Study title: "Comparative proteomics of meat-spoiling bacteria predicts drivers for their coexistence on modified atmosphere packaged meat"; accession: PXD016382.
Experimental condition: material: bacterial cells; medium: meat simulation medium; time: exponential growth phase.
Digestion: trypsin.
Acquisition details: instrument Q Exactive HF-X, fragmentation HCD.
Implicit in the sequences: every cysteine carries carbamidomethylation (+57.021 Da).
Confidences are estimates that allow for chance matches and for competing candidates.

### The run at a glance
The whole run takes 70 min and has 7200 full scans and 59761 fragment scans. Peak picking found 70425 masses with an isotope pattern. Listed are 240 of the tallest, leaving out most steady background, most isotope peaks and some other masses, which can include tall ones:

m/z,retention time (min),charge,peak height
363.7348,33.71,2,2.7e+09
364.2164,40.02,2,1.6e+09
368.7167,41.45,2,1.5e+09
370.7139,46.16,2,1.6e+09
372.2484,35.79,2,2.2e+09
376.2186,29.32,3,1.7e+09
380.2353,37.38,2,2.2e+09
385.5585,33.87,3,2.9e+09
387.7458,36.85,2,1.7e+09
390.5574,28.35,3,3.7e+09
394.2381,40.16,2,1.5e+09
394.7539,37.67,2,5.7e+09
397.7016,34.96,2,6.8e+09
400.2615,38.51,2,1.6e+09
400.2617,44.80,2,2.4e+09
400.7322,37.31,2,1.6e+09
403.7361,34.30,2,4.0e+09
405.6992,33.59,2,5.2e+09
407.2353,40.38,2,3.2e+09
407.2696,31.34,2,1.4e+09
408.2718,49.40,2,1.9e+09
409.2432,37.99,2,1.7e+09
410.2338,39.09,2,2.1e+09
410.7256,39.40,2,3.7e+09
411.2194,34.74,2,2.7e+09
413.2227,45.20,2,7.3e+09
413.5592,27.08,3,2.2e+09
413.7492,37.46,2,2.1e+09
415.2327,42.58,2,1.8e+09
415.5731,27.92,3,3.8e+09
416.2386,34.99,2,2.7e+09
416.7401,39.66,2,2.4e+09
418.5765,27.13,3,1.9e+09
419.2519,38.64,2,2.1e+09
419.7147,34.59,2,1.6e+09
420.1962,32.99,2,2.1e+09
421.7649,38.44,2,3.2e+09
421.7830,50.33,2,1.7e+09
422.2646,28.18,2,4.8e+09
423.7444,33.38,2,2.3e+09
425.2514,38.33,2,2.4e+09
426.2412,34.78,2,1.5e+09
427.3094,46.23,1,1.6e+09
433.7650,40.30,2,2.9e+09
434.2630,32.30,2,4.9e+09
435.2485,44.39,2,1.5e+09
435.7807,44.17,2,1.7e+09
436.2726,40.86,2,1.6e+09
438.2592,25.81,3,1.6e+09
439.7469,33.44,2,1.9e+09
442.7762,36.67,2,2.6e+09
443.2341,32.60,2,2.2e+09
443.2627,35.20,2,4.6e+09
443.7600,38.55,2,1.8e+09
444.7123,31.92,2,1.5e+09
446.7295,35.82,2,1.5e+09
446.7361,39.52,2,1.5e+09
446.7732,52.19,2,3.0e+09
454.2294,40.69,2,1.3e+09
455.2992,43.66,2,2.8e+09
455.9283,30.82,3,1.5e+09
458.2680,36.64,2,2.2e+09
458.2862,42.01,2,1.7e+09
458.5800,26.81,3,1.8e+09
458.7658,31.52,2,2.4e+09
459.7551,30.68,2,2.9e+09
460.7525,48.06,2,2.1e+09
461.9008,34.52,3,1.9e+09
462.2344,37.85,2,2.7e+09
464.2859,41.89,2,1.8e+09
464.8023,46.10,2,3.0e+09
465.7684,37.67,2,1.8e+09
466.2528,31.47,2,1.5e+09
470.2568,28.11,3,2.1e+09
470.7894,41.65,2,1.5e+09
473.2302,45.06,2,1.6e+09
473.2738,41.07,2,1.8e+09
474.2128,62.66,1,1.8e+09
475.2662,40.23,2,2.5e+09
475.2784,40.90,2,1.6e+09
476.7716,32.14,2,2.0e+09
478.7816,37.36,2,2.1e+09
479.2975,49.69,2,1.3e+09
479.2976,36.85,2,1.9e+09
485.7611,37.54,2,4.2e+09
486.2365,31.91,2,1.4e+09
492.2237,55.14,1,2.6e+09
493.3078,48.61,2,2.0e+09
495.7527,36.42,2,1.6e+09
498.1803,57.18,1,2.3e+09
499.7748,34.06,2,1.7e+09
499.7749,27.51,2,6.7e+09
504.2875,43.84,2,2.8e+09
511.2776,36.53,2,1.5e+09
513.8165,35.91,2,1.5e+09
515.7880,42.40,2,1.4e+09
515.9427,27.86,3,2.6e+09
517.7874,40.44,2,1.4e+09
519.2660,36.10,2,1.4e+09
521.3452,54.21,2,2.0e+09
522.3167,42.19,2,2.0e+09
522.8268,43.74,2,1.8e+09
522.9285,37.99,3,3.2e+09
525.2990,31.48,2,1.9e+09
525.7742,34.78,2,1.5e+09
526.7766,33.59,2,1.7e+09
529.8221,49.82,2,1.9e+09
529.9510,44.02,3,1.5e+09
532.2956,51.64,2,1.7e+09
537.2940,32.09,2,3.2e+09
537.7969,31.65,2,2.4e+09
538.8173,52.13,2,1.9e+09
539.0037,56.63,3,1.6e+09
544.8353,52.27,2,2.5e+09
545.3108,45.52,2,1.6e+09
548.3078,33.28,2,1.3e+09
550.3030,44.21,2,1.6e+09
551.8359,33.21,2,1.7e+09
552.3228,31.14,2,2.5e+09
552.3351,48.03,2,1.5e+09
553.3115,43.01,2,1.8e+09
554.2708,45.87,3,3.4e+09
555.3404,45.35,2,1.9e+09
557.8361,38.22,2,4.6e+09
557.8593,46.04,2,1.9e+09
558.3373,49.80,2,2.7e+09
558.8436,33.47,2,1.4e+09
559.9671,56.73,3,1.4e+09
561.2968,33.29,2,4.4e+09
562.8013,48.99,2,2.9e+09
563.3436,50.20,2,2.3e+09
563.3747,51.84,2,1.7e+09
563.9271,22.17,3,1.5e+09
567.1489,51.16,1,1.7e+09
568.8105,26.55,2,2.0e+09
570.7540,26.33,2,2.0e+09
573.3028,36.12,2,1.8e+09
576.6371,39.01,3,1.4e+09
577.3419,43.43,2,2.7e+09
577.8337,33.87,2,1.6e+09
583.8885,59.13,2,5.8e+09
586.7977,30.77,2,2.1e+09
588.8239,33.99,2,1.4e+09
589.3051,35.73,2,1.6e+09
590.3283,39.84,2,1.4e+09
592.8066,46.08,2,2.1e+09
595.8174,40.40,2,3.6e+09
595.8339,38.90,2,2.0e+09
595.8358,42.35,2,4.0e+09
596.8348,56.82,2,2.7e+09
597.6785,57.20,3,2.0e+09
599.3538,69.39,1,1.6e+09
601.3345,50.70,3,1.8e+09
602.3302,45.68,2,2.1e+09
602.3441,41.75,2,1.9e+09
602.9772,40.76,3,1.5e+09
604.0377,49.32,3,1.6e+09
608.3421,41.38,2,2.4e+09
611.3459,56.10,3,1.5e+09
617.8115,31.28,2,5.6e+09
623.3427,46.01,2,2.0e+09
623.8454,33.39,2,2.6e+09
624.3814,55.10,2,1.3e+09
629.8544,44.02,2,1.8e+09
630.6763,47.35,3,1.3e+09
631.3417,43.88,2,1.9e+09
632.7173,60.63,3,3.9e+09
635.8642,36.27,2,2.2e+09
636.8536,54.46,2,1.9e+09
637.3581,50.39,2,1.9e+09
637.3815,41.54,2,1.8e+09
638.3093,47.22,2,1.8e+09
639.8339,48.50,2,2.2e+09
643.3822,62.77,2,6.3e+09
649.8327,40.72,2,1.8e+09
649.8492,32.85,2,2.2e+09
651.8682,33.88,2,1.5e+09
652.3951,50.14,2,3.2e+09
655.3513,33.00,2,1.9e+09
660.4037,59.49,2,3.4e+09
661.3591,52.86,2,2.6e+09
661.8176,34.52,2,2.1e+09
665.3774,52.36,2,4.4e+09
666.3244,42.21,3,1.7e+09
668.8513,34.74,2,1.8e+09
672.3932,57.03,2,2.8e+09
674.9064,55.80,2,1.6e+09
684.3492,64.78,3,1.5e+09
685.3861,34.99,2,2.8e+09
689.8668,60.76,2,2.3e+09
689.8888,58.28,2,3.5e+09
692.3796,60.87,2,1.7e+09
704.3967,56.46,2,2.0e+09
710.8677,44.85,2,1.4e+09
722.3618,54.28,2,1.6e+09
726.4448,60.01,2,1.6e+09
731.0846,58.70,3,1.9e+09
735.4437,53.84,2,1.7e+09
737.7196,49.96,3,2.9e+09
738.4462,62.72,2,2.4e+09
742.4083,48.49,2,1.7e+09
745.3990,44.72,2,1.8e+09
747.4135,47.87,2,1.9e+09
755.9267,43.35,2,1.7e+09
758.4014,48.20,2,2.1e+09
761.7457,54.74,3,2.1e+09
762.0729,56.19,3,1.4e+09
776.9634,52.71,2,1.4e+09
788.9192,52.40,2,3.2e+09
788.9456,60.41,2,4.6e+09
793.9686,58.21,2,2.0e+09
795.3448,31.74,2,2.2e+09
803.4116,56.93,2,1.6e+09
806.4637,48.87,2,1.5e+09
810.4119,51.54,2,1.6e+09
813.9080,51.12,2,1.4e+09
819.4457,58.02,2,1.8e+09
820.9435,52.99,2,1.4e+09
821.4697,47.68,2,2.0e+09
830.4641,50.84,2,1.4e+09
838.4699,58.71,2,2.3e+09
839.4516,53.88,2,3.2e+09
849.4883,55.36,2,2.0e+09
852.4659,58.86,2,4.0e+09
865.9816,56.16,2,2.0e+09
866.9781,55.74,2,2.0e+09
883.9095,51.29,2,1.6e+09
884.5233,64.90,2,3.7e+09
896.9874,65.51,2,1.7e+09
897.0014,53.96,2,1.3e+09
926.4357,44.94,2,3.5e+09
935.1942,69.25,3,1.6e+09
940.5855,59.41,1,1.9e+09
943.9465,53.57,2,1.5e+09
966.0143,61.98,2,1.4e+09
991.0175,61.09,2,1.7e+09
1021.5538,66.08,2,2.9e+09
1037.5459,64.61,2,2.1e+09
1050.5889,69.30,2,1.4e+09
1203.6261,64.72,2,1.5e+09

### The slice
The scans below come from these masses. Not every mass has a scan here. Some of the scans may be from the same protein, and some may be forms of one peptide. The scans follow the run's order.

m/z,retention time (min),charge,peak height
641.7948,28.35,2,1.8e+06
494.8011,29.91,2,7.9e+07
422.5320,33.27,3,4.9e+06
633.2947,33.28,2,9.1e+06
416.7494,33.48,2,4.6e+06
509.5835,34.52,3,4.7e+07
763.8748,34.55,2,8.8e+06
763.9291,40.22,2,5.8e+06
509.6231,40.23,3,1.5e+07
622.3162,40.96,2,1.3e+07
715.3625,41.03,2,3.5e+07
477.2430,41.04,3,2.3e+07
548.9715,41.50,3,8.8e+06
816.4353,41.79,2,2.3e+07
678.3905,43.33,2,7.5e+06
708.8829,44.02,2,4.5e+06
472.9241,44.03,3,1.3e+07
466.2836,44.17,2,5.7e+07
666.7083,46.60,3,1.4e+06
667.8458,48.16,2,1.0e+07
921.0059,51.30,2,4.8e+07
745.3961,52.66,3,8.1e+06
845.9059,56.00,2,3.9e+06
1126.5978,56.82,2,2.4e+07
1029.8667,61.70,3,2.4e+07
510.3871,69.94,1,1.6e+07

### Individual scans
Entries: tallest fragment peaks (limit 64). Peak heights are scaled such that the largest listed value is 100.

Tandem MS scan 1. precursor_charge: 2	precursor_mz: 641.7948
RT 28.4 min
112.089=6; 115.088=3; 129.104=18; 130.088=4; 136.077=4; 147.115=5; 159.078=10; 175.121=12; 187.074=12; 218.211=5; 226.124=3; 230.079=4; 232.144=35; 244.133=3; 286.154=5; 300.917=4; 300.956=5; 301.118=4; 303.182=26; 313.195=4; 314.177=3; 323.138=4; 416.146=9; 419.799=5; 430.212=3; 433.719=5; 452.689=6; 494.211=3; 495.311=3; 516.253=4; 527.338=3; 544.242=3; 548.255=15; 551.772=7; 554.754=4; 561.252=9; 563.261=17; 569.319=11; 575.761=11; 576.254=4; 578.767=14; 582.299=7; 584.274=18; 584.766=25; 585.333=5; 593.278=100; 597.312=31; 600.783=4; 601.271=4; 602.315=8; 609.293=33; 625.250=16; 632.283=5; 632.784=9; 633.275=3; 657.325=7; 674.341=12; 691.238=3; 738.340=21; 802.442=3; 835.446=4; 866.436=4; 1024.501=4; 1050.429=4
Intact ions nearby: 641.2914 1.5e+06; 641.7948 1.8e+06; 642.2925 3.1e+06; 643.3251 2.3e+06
Assigned peaks: 112.089 = imm(R-NH3), 159.078 = a2, 175.121 = y1, 187.074 = b2, 232.144 = y2, 301.118 = b3, 416.146 = b4, 430.212 = y4-CH4SO, 433.719 = y7++, 494.211 = y4, 516.253 = y9-CH4SO++, 544.242 = b5, 548.255 = y9++, 561.252 = y5-CH4SO, 609.293 = p-CH4SO++, 625.250 = y5, 632.283 = p-H2O++, 632.784 = p-NH3++, 657.325 = b6, 674.341 = y6-CH4SO, 738.340 = y6, 866.436 = y7, 1050.429 = b9
Best candidate: DANDKLMM(ox)DGR isolated at M+1
Confidence: highly likely
Alternatives: DANDKLM(ox)MDGR isolated at M+1 (less likely)
Same sequence; the site is what is uncertain.

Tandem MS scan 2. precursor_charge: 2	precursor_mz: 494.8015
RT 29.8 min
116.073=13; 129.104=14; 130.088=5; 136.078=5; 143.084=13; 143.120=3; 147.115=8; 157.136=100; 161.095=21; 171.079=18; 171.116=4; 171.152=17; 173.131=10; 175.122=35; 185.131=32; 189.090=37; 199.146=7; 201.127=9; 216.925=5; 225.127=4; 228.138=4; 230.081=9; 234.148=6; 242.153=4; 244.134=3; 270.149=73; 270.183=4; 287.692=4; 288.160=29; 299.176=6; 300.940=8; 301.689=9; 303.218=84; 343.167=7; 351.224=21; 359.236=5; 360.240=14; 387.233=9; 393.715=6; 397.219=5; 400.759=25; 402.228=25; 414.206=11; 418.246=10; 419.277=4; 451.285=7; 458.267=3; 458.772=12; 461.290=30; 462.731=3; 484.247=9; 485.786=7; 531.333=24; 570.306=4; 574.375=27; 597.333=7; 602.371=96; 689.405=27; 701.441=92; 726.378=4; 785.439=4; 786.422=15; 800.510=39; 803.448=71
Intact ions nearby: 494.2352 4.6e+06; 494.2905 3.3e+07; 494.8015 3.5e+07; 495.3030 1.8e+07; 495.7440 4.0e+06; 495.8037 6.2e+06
Assigned peaks: 143.120 = int. VA-CO, 157.136 = int. AL-CO, 161.095 = a2, 171.079 = b2-H2O, 171.116 = int. VA, 171.152 = int. VV-CO, 173.131 = int. TV-CO, 175.122 = y1, 185.131 = int. AL, 189.090 = b2, 199.146 = int. VV, 201.127 = int. TV, 244.134 = int. DK, 270.149 = b3-H2O, 270.183 = int. VVA, 288.160 = b3, 301.689 = y5++, 303.218 = y2, 351.224 = y6++, 359.236 = a4, 387.233 = b4, 400.759 = y7++, 418.246 = y3, 451.285 = y8++, 458.267 = b5, 531.333 = y4, 602.371 = y5, 701.441 = y6, 800.510 = y7
Best candidate: STVVALDKR
Confidence: almost certain

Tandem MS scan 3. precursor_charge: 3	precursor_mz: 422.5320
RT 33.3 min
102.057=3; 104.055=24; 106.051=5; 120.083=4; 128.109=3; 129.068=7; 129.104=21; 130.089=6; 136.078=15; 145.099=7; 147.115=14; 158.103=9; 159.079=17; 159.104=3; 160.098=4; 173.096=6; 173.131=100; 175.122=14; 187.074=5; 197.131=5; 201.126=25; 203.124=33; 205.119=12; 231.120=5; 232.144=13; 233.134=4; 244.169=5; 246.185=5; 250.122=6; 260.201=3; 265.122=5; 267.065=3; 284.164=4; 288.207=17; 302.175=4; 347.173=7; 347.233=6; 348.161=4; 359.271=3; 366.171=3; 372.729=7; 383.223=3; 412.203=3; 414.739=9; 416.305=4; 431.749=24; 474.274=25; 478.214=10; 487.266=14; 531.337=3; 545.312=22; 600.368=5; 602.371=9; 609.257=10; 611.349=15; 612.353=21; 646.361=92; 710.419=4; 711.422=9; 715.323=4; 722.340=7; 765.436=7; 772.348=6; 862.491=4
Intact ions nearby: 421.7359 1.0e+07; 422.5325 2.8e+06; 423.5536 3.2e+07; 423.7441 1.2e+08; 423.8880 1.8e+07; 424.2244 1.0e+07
Assigned peaks: 104.055 = imm(M), 159.079 = a2, 175.122 = y1, 187.074 = b2, 232.144 = y2, 347.173 = y3, 478.214 = y4, 609.257 = y5, 722.340 = y6
Best candidate: DANDKLMMDGR
Confidence: highly likely

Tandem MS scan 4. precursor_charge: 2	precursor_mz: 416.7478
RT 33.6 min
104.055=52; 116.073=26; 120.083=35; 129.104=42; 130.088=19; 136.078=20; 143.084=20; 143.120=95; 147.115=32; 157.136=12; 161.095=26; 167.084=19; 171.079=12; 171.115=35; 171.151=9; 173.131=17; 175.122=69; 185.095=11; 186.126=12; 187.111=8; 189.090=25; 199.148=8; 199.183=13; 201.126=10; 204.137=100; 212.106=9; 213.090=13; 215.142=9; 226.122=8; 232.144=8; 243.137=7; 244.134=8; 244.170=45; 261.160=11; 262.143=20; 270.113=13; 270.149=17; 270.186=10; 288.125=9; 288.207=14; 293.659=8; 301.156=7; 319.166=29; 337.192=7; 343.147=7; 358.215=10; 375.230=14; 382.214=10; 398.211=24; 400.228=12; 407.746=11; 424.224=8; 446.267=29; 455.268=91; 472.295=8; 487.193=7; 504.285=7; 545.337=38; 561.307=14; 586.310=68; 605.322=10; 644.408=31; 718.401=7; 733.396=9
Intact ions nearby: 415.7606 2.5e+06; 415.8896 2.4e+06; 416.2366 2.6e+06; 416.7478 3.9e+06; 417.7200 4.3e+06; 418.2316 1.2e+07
Against scan 2, the neutral mass is about 156.11 Da lighter. Shared peaks include scan 2's b2. Shifted by that mass: scan 2's y2 to 147.115 (y1 here), y3 to 262.143 (y2 here), y4 to 375.230 (y3 here), y5 to 446.267 (y4 here), y6 to 545.337 (y5 here).
Assigned peaks: 129.104 = y1-H2O, 130.088 = y1-NH3, 147.115 = y1, 161.095 = a2, 171.079 = b2-H2O, 189.090 = b2, 244.134 = y2-H2O, 262.143 = y2, 270.149 = b3-H2O, 375.230 = y3, 407.746 = p-H2O++, 446.267 = y4, 545.337 = y5, 644.408 = y6
Best candidate: STVVALDK
Confidence: almost certain

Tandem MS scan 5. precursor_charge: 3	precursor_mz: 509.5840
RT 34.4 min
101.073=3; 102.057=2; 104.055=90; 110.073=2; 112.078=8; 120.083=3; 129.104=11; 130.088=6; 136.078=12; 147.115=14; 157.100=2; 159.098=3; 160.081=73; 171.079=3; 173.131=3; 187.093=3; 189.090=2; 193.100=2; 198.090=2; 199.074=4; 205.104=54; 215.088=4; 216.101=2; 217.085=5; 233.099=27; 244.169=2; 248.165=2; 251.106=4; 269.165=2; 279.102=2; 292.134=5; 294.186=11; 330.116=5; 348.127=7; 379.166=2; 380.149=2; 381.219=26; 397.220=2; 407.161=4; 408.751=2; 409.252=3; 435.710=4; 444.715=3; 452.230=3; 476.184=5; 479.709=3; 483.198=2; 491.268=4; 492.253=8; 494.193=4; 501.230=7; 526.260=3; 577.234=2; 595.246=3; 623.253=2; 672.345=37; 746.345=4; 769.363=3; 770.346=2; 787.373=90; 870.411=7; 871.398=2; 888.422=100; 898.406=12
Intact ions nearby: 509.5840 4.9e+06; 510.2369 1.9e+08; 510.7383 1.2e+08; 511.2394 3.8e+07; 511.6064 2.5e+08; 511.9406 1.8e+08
Assigned peaks: 102.057 = imm(E), 110.073 = imm(H), 129.104 = y1-H2O, 130.088 = y1-NH3, 136.078 = imm(Y), 147.115 = y1, 173.131 = a2, 397.220 = y3, 452.230 = b4, 526.260 = y4, 746.345 = y6
Best candidate: SIHNISEGYESYK
Confidence: highly likely
Probably co-isolated: MTDYQSFK [z=2] - 233.099 = b2, 294.186 = y2, 348.127 = b3, 381.219 = y3, 672.345 = y5, 787.373 = y6, 888.422 = y7

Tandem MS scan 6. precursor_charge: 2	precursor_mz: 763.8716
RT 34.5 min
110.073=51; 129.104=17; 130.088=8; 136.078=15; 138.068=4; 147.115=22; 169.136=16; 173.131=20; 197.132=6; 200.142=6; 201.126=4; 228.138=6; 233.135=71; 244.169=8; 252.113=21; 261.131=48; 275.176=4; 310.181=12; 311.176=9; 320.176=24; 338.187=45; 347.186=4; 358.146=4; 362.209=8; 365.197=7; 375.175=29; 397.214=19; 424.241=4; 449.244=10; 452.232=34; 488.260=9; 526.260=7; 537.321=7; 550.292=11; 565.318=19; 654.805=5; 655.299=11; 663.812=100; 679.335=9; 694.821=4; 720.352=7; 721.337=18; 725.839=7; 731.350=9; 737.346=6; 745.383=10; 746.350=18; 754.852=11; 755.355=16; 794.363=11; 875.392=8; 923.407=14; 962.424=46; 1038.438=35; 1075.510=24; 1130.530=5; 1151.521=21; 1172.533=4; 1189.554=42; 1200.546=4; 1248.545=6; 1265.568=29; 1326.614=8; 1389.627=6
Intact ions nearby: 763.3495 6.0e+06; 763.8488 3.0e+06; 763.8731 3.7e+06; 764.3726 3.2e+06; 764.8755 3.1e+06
Same neutral mass as scan 5, at another charge and at about the same time. The peaks in common include that scan's b4, y1, y3, y4 and y6.
Assigned peaks: 110.073 = imm(H), 129.104 = y1-H2O, 130.088 = y1-NH3, 136.078 = imm(Y), 147.115 = y1, 173.131 = a2, 200.142 = int. NI-CO, 201.126 = b2, 228.138 = int. NI, 252.113 = int. HN, 310.181 = y2, 320.176 = b3-H2O, 338.187 = b3, 365.197 = int. IHN, 397.214 = y3, 452.232 = b4, 526.260 = y4, 537.321 = a5, 565.318 = b5, 654.805 = y11-H2O++, 655.299 = y11-NH3++, 663.812 = y11++, 720.352 = y12++, 746.350 = y6, 755.355 = p-NH3++, 875.392 = y7, 962.424 = y8, 1075.510 = y9, 1130.530 = b10, 1172.533 = y10-NH3, 1189.554 = y10, 1326.614 = y11
Best candidate: SIHNISEGYESYK
Confidence: almost certain
Probably co-isolated: M(ox)LNLDEDETSSQK [z=2] - 261.131 = b2, 275.176 = y2, 362.209 = y3, 375.175 = b3, 449.244 = y4, 488.260 = b4, 550.292 = y5, 679.335 = y6, 794.363 = y7, 923.407 = y8, 1038.438 = y9, 1151.521 = y10, 1265.568 = y11

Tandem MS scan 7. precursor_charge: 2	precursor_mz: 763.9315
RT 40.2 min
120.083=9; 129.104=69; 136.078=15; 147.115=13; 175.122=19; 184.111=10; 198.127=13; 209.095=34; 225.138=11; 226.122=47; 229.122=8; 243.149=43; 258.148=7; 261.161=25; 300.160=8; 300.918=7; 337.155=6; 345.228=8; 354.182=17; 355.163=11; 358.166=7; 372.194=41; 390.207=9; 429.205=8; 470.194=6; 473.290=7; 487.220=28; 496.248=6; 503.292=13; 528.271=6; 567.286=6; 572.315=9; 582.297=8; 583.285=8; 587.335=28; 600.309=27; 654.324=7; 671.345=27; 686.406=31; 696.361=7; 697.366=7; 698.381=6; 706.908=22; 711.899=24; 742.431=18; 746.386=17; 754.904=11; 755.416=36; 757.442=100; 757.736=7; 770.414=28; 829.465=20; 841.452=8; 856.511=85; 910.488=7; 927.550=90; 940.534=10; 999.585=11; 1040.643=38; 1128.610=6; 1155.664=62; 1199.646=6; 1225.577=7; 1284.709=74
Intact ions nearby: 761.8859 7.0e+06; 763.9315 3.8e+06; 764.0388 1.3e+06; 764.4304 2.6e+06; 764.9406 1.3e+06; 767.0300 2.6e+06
Assigned peaks: 175.122 = y1, 225.138 = b2-H2O, 226.122 = b2-NH3, 229.122 = int. DL, 243.149 = b2, 258.148 = int. KE, 300.160 = int. DLA, 345.228 = y3, 354.182 = b3-H2O, 355.163 = b3-NH3, 358.166 = int. EDL, 372.194 = b3, 429.205 = int. EDLA, 470.194 = b4-NH3, 473.290 = y4, 487.220 = b4, 572.315 = a5, 582.297 = b5-H2O, 583.285 = b5-NH3, 587.335 = y5, 600.309 = b5, 654.324 = b6-NH3, 671.345 = b6, 686.406 = y6, 706.908 = y13++, 755.416 = p-NH3++, 757.442 = y7, 770.414 = b7, 841.452 = b8, 856.511 = y8, 927.550 = y9, 1040.643 = y10, 1155.664 = y11, 1284.709 = y12
Best candidate: NKEDLAVAVNQGLR
Confidence: almost certain

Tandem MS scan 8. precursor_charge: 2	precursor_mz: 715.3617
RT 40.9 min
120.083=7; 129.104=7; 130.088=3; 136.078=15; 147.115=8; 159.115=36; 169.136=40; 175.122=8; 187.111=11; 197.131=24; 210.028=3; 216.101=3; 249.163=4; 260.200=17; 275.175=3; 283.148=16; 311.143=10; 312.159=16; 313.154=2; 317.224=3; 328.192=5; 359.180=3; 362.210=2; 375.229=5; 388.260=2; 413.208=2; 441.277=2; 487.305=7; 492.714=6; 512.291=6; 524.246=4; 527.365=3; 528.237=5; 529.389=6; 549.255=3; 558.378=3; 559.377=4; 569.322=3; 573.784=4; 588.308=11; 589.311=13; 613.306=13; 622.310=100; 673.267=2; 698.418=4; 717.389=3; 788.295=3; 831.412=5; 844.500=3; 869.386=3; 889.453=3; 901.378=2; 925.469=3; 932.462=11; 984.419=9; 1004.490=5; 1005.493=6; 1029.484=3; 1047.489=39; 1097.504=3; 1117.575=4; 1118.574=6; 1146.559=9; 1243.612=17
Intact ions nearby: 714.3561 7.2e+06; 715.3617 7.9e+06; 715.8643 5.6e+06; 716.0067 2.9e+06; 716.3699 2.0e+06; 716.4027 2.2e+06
Assigned peaks: 120.083 = imm(F), 129.104 = y1-H2O, 130.088 = y1-NH3, 147.115 = y1, 159.115 = a2, 169.136 = int. VP-CO, 187.111 = b2, 197.131 = int. VP, 260.200 = y2, 312.159 = int. PVD, 375.229 = y3, 413.208 = int. PVDT, 512.291 = y4, 524.246 = y9++, 528.237 = int. PVDTD, 573.784 = y10++, 613.306 = y11-H2O++, 622.310 = y11++, 831.412 = y7, 932.462 = y8, 1029.484 = y9-H2O, 1047.489 = y9, 1146.559 = y10, 1243.612 = y11
Best candidate: SVPVDTDGFHDLK
Confidence: almost certain

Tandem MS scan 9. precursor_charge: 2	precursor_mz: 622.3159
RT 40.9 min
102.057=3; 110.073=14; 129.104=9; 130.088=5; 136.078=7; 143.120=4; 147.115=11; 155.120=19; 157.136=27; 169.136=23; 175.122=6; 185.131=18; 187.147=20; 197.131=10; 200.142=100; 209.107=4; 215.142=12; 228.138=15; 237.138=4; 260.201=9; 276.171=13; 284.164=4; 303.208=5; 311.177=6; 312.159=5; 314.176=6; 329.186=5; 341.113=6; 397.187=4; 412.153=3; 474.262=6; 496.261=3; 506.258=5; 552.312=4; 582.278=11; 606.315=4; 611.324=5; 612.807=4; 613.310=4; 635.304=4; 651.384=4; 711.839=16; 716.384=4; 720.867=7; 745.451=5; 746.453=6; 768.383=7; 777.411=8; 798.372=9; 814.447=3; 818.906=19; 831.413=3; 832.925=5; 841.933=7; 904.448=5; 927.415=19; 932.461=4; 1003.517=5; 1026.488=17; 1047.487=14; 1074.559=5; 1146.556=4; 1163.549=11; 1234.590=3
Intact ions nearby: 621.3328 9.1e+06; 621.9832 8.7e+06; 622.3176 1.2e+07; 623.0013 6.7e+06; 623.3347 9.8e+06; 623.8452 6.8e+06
Against scan 8, this peptide measures about 186.09 Da lighter. Recurring here: scan 8's y1, y2, y7, y8, y9 and y10.
Assigned peaks: 110.073 = imm(H), 129.104 = y1-H2O, 130.088 = y1-NH3, 147.115 = y1, 169.136 = a2, 197.131 = b2, 260.201 = y2, 284.164 = a3, 312.159 = b3, 613.310 = p-H2O++, 716.384 = y6, 831.413 = y7, 932.461 = y8, 1047.487 = y9, 1146.556 = y10
Best candidate: PVDTDGFHDLK
Confidence: highly likely

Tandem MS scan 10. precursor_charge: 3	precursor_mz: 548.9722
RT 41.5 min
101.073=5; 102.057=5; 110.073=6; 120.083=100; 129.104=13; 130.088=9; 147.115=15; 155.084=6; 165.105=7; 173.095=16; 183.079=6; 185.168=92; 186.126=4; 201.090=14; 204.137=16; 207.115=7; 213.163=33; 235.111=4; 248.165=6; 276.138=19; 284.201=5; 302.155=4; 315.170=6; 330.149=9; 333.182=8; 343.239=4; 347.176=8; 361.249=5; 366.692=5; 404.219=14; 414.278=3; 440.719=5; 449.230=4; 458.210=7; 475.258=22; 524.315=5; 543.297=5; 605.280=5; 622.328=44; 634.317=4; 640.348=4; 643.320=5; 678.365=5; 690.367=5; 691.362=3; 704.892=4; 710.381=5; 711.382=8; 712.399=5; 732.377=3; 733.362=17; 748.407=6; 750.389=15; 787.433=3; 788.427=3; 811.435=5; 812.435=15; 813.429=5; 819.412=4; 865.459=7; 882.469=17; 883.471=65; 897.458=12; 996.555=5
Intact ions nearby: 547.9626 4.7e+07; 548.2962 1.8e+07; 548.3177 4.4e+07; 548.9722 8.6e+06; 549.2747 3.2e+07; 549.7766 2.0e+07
Assigned peaks: 102.057 = imm(E), 110.073 = imm(H), 120.083 = imm(F), 129.104 = y1-H2O, 130.088 = y1-NH3, 147.115 = y1, 543.297 = b5, 634.317 = b11-H2O++, 643.320 = b11++, 690.367 = b6, 819.412 = b7
Best candidate: ARVESFELDHTIVK isolated at M+1
Confidence: highly likely

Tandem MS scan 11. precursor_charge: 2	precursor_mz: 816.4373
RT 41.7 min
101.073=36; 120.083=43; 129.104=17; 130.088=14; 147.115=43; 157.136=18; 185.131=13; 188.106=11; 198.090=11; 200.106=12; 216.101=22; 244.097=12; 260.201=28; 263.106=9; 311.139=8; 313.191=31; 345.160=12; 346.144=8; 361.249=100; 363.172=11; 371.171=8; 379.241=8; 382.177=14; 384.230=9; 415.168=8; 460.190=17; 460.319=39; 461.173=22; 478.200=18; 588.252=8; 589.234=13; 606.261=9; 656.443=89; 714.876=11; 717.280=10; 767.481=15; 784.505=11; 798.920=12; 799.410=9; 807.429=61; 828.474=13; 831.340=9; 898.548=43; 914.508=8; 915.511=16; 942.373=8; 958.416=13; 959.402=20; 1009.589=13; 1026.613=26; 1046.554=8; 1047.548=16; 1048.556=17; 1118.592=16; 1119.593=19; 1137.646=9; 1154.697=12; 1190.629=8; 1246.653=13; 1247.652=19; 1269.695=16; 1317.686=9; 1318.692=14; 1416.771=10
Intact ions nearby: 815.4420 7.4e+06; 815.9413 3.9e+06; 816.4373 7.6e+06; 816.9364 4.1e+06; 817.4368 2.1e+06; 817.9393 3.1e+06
Assigned peaks: 101.073 = a1, 120.083 = imm(F), 129.104 = y1-H2O, 130.088 = y1-NH3, 147.115 = y1, 188.106 = a2, 198.090 = b2-H2O, 216.101 = b2, 244.097 = int. DQ, 260.201 = y2, 263.106 = int. FD, 345.160 = b3-H2O, 346.144 = b3-NH3, 361.249 = y3, 363.172 = b3, 371.171 = int. QQN, 460.190 = b4-H2O, 460.319 = y4, 461.173 = b4-NH3, 478.200 = b4, 588.252 = b5-H2O, 589.234 = b5-NH3, 606.261 = b5, 656.443 = y6, 767.481 = y7-NH3, 784.505 = y7, 807.429 = p-H2O++, 831.340 = b7-NH3, 898.548 = y8, 958.416 = b8-H2O, 959.402 = b8-NH3, 1009.589 = y9-NH3, 1026.613 = y9, 1137.646 = y10-NH3, 1269.695 = y11, 1416.771 = y12
Best candidate: QSFDQQNQPVVTLK
Confidence: almost certain

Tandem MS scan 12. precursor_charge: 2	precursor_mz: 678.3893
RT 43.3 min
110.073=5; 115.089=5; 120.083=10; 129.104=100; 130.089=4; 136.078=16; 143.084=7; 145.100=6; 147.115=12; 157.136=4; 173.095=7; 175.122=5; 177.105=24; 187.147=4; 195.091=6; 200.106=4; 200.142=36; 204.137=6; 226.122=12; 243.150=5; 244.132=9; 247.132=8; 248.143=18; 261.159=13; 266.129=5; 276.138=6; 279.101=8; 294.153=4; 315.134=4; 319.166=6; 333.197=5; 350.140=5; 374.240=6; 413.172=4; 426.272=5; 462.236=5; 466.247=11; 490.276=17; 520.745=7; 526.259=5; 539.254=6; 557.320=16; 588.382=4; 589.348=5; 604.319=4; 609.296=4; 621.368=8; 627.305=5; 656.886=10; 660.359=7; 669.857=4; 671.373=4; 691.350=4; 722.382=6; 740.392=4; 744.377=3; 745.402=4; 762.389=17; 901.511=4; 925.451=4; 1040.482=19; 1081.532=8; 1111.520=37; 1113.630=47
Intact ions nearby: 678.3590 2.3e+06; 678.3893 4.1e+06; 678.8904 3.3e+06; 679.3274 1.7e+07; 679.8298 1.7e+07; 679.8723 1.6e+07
Assigned peaks: none made
Best candidate: none found

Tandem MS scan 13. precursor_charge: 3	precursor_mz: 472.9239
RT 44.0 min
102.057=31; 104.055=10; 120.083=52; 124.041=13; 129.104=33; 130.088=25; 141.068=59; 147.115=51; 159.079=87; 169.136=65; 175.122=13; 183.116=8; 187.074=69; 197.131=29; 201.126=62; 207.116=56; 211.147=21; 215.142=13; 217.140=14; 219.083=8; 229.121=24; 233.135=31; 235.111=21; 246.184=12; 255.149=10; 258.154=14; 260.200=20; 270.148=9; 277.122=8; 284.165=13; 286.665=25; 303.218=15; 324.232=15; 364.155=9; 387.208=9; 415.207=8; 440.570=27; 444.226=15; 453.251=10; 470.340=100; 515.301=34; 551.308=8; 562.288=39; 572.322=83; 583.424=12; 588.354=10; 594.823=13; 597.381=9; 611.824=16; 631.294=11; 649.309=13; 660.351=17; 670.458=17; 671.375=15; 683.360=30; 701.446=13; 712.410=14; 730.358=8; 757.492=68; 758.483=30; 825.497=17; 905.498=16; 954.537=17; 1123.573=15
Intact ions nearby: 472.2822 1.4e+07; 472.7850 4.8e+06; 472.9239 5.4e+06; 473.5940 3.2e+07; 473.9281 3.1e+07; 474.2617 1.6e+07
Assigned peaks: 102.057 = imm(E), 120.083 = imm(F), 129.104 = y1-H2O, 130.088 = y1-NH3, 147.115 = y1, 201.126 = a2, 229.121 = b2, 246.184 = y2, 551.308 = y9++, 594.823 = y10++, 597.381 = y5, 712.410 = y6, 825.497 = y7, 954.537 = y8
Best candidate: VESFELDHTIVK
Confidence: almost certain
Probably co-isolated: VPVSMFSVGPDRK [z=3] - 197.131 = b2, 303.218 = y2, 515.301 = y4, 572.322 = y5, 905.498 = y8, 1123.573 = y10

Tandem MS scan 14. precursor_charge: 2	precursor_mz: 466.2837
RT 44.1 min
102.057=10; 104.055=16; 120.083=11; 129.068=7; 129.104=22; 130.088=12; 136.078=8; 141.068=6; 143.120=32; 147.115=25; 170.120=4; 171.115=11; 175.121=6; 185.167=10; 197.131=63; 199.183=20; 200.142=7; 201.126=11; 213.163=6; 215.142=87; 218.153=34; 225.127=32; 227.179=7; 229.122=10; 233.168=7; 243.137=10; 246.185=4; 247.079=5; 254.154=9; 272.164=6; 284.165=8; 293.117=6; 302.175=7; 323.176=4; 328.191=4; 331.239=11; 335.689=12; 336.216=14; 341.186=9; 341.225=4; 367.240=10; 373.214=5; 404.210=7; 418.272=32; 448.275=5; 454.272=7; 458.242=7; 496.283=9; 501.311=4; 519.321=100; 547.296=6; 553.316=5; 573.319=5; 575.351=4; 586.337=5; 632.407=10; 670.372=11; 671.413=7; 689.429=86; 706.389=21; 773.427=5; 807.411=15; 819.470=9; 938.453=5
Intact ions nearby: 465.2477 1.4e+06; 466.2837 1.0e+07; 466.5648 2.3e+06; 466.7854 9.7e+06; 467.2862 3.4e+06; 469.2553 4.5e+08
Assigned peaks: 102.057 = a1, 129.104 = y1-H2O, 130.088 = y1-NH3, 143.120 = int. LG-CO, 147.115 = y1, 171.115 = int. LG, 200.142 = y2-H2O, 201.126 = y2-NH3, 215.142 = a2, 218.153 = y2, 225.127 = b2-H2O, 243.137 = b2, 272.164 = a3, 284.165 = int. LTS-H2O, 302.175 = int. LTS, 331.239 = y3, 336.216 = y7-H2O++, 373.214 = int. TSIA, 418.272 = y4, 496.283 = b5-H2O, 501.311 = y5-H2O, 519.321 = y5, 632.407 = y6, 671.413 = y7-H2O, 689.429 = y7
Best candidate: ELGLTSIAK
Confidence: almost certain

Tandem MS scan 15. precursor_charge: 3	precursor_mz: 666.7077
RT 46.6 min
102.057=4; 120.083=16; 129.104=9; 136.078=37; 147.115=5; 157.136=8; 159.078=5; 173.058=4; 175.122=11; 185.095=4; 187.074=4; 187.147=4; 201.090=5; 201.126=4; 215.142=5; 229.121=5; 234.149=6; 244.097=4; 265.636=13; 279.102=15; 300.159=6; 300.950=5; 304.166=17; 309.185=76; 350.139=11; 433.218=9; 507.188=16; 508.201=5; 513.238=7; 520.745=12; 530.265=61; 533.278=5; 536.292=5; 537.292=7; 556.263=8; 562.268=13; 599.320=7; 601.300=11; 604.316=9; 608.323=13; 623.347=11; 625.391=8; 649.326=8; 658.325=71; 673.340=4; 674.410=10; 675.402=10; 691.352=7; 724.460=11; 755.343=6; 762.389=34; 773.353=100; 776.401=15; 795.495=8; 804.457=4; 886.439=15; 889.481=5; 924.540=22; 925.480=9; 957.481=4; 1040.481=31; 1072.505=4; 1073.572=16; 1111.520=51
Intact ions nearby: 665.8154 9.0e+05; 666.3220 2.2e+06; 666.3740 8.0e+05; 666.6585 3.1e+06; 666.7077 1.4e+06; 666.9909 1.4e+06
Assigned peaks: 102.057 = imm(E), 175.122 = y1, 300.159 = int. VAE, 433.218 = y4, 537.292 = y10++, 562.268 = y5, 625.391 = b6, 658.325 = y6-NH3, 724.460 = b7, 776.401 = y7, 795.495 = b8, 889.481 = y8, 924.540 = b9, 1073.572 = y10
Best candidate: RINALGVAEPSITIESGNR isolated at M+1
Confidence: highly likely

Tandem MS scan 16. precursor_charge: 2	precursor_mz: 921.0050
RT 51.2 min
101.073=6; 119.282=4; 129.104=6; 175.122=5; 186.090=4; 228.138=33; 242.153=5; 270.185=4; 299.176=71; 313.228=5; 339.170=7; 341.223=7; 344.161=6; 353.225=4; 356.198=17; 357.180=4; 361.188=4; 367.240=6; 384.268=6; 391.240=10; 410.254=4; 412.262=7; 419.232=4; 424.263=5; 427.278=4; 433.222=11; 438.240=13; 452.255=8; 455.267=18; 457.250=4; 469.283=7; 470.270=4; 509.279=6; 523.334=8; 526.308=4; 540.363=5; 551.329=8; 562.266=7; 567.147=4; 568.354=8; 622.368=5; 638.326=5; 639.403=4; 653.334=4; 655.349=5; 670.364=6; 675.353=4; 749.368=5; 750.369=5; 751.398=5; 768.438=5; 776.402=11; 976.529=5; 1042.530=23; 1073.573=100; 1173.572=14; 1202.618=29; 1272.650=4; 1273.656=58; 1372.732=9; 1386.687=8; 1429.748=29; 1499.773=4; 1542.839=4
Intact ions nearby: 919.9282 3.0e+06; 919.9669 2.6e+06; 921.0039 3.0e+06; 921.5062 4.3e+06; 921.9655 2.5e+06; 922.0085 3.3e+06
Assigned peaks: 175.122 = y1, 186.090 = int. NA, 228.138 = b2, 242.153 = int. ALG, 270.185 = int. LGV, 299.176 = b3, 341.223 = int. ALGV, 356.198 = int. NALG, 357.180 = int. GVAE, 384.268 = a4, 412.262 = b4, 433.222 = y4, 452.255 = b5-NH3, 469.283 = b5, 551.329 = b6-NH3, 562.266 = y5, 568.354 = b6, 622.368 = b7-NH3, 675.353 = y6, 768.438 = b8, 776.402 = y7, 976.529 = y9, 1073.573 = y10, 1202.618 = y11, 1273.656 = y12, 1372.732 = y13, 1429.748 = y14, 1542.839 = y15
Best candidate: INALGVAEPSITIESGNR
Confidence: almost certain

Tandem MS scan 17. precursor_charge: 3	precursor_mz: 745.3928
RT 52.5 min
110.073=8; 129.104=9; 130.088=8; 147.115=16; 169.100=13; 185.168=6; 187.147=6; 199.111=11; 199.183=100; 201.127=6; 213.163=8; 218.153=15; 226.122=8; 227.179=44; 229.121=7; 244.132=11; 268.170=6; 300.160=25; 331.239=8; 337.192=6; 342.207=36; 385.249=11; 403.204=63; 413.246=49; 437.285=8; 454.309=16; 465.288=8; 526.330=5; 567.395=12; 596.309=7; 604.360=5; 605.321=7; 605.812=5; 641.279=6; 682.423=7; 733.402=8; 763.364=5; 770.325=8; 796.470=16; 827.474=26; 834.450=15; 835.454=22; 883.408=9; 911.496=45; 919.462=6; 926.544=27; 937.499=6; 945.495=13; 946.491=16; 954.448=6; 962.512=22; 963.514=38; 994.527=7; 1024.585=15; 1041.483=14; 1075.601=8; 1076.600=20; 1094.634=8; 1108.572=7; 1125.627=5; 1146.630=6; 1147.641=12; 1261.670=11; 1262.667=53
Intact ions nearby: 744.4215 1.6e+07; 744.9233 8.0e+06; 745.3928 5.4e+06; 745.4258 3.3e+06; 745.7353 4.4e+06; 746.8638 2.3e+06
Assigned peaks: 129.104 = y1-H2O, 130.088 = y1-NH3, 147.115 = y1, 641.279 = y5, 770.325 = y6, 827.474 = b7, 883.408 = y7, 926.544 = b8, 954.448 = y8, 1041.483 = y9, 1094.634 = b10
Best candidate: RIIETVDVPAVSALECGNYK
Confidence: highly likely
Probably co-isolated: IIDAIQTECLLAK [z=2] - 218.153 = y2, 227.179 = b2, 331.239 = y3, 342.207 = b3, 413.246 = b4, 526.330 = b5, 604.360 = y5, 733.402 = y6, 834.450 = y7, 962.512 = y8, 1075.601 = y9, 1146.630 = y10, 1261.670 = y11

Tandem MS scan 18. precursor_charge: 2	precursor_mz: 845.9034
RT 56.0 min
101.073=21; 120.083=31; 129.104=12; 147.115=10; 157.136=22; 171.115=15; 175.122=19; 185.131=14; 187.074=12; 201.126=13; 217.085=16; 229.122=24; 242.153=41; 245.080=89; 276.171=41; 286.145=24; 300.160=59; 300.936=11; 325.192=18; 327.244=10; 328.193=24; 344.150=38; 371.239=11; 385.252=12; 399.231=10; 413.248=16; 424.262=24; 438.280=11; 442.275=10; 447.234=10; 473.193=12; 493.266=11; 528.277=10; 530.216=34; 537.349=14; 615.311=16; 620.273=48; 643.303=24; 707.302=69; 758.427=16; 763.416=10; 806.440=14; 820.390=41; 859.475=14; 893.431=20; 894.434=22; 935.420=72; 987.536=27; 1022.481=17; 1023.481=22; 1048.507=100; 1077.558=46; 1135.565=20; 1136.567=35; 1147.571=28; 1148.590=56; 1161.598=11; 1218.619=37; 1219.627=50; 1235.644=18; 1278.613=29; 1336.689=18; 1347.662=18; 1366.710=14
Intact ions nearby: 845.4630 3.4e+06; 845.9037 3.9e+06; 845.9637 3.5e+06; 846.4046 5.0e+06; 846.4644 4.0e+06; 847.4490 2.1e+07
Assigned peaks: 175.122 = y1, 217.085 = a2, 245.080 = b2, 286.145 = int. VEG, 300.160 = int. EGI, 344.150 = b3, 399.231 = int. VEGI, 413.248 = int. EGII, 473.193 = b4, 530.216 = b5, 615.311 = a6, 620.273 = y5, 643.303 = b6, 707.302 = y6, 820.390 = y7, 935.420 = y8, 1048.507 = y9, 1161.598 = y10, 1218.619 = y11, 1219.627 = y11 isotope, 1347.662 = y12
Best candidate: DEVEGIIDISPMGCR
Confidence: almost certain

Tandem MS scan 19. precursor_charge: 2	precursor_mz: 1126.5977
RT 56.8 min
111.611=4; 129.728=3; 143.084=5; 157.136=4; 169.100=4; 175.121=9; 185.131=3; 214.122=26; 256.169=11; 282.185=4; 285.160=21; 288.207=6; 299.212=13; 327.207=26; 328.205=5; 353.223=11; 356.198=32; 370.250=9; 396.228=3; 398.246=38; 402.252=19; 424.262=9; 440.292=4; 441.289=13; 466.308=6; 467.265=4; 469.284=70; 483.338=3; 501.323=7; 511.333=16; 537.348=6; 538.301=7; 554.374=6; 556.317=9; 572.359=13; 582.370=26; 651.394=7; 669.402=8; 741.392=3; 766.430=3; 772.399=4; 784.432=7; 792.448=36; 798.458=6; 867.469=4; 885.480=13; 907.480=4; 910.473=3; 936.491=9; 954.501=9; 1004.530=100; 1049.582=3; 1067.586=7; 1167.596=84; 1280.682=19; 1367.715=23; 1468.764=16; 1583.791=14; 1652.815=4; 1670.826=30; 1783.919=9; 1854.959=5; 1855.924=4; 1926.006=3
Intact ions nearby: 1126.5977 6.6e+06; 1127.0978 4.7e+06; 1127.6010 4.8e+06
Assigned peaks: 143.084 = b2, 157.136 = int. AI-CO, 175.121 = y1, 185.131 = int. AI, 214.122 = b3, 256.169 = int. AAI, 285.160 = int. AVN, 288.207 = y2, 299.212 = a4, 327.207 = b4, 370.250 = a5, 398.246 = b5, 402.252 = y3, 441.289 = a6, 469.284 = b6, 501.323 = y4, 554.374 = a7, 572.359 = y5, 582.370 = b7, 651.394 = b8-H2O, 669.402 = b8, 784.432 = b9, 792.448 = y7, 867.469 = b10-H2O, 885.480 = b10, 907.480 = y8, 954.501 = b11-H2O, 1004.530 = y9, 1067.586 = b12-H2O, 1167.596 = y10, 1280.682 = y11, 1367.715 = y12, 1468.764 = y13, 1583.791 = y14, 1652.815 = y15-H2O, 1670.826 = y15, 1783.919 = y16, 1854.959 = y17
Best candidate: AAAIAALSDTSIYPDGYAVNLR
Confidence: almost certain

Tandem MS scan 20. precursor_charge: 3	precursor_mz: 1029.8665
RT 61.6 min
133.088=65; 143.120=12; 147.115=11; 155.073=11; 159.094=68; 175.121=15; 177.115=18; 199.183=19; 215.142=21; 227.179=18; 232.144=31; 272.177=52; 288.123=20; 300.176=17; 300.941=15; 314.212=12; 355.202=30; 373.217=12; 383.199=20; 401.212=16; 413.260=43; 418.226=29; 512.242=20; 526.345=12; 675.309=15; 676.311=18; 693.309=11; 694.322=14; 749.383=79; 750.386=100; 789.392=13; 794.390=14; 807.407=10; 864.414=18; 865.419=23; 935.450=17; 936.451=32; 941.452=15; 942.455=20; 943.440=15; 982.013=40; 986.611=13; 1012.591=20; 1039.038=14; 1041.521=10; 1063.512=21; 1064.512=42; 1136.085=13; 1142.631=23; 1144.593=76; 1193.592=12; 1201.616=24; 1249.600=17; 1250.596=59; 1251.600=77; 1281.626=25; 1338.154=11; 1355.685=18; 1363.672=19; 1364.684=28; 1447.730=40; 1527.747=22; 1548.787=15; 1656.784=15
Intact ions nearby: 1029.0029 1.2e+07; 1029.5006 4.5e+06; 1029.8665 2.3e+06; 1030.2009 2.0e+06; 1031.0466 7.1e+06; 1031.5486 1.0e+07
Assigned peaks: 159.094 = imm(W), 175.121 = y1, 199.183 = a2, 227.179 = b2, 413.260 = b3, 526.345 = b4, 982.013 = y17++, 1039.038 = y18++, 1144.593 = y20++, 1201.616 = y21++, 1281.626 = y22++, 1338.154 = y23++, 1363.672 = b12-NH3, 1364.684 = b12-NH3 isotope
Best candidate: ILWLCNPNNPTGTYFSHEELINVLSR
Confidence: highly likely

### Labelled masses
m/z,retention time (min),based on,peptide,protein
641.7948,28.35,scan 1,DANDKLMM(ox)DGR isolated at M+1 (site uncertain),secF
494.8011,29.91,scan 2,STVVALDKR,secF
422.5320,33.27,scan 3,DANDKLMMDGR,secF
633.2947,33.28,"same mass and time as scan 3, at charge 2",DANDKLMMDGR,secF
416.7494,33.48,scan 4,STVVALDK,secF
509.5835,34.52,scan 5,SIHNISEGYESYK,secF
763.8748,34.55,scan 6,SIHNISEGYESYK,secF
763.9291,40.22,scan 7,NKEDLAVAVNQGLR,secF
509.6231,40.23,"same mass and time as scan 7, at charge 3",NKEDLAVAVNQGLR,secF
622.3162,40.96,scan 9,PVDTDGFHDLK,hisC
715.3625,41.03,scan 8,SVPVDTDGFHDLK,hisC
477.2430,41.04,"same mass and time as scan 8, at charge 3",SVPVDTDGFHDLK,hisC
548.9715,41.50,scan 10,ARVESFELDHTIVK isolated at M+1,luxS
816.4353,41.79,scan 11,QSFDQQNQPVVTLK,secF
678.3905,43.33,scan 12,unknown,-
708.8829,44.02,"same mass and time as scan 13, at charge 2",VESFELDHTIVK,luxS
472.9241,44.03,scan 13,VESFELDHTIVK,luxS
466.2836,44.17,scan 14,ELGLTSIAK,hisC
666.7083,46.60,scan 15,RINALGVAEPSITIESGNR isolated at M+1,secF
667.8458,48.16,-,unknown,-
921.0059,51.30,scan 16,INALGVAEPSITIESGNR,secF
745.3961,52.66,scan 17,RIIETVDVPAVSALECGNYK,luxS
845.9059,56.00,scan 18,DEVEGIIDISPMGCR,luxS
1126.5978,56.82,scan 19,AAAIAALSDTSIYPDGYAVNLR,hisC
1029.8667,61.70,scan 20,ILWLCNPNNPTGTYFSHEELINVLSR,hisC
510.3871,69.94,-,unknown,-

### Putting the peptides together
- Scans 1, 2, 3, 4, 5, 6, 7, 11, 15 and 16: 8 peptides of Multifunctional fusion protein (secF, A0A1D2LTY8). These scans cover residues 65-91, 119-129, 138-151, 428-440 and 658-671 of its 756 residues.
- Scans 8, 9, 14, 19 and 20: 5 peptides of Histidinol-phosphate aminotransferase (hisC, A0A1D2LKE4). These scans cover residues 25-33, 49-70, 131-143 and 155-180 of its 359 residues.
- Scans 10, 13, 17 and 18: 4 peptides of S-ribosylhomocysteine lyase (luxS, A0A1D2LQ15). These scans cover residues 2-15, 66-80 and 106-125 of its 153 residues.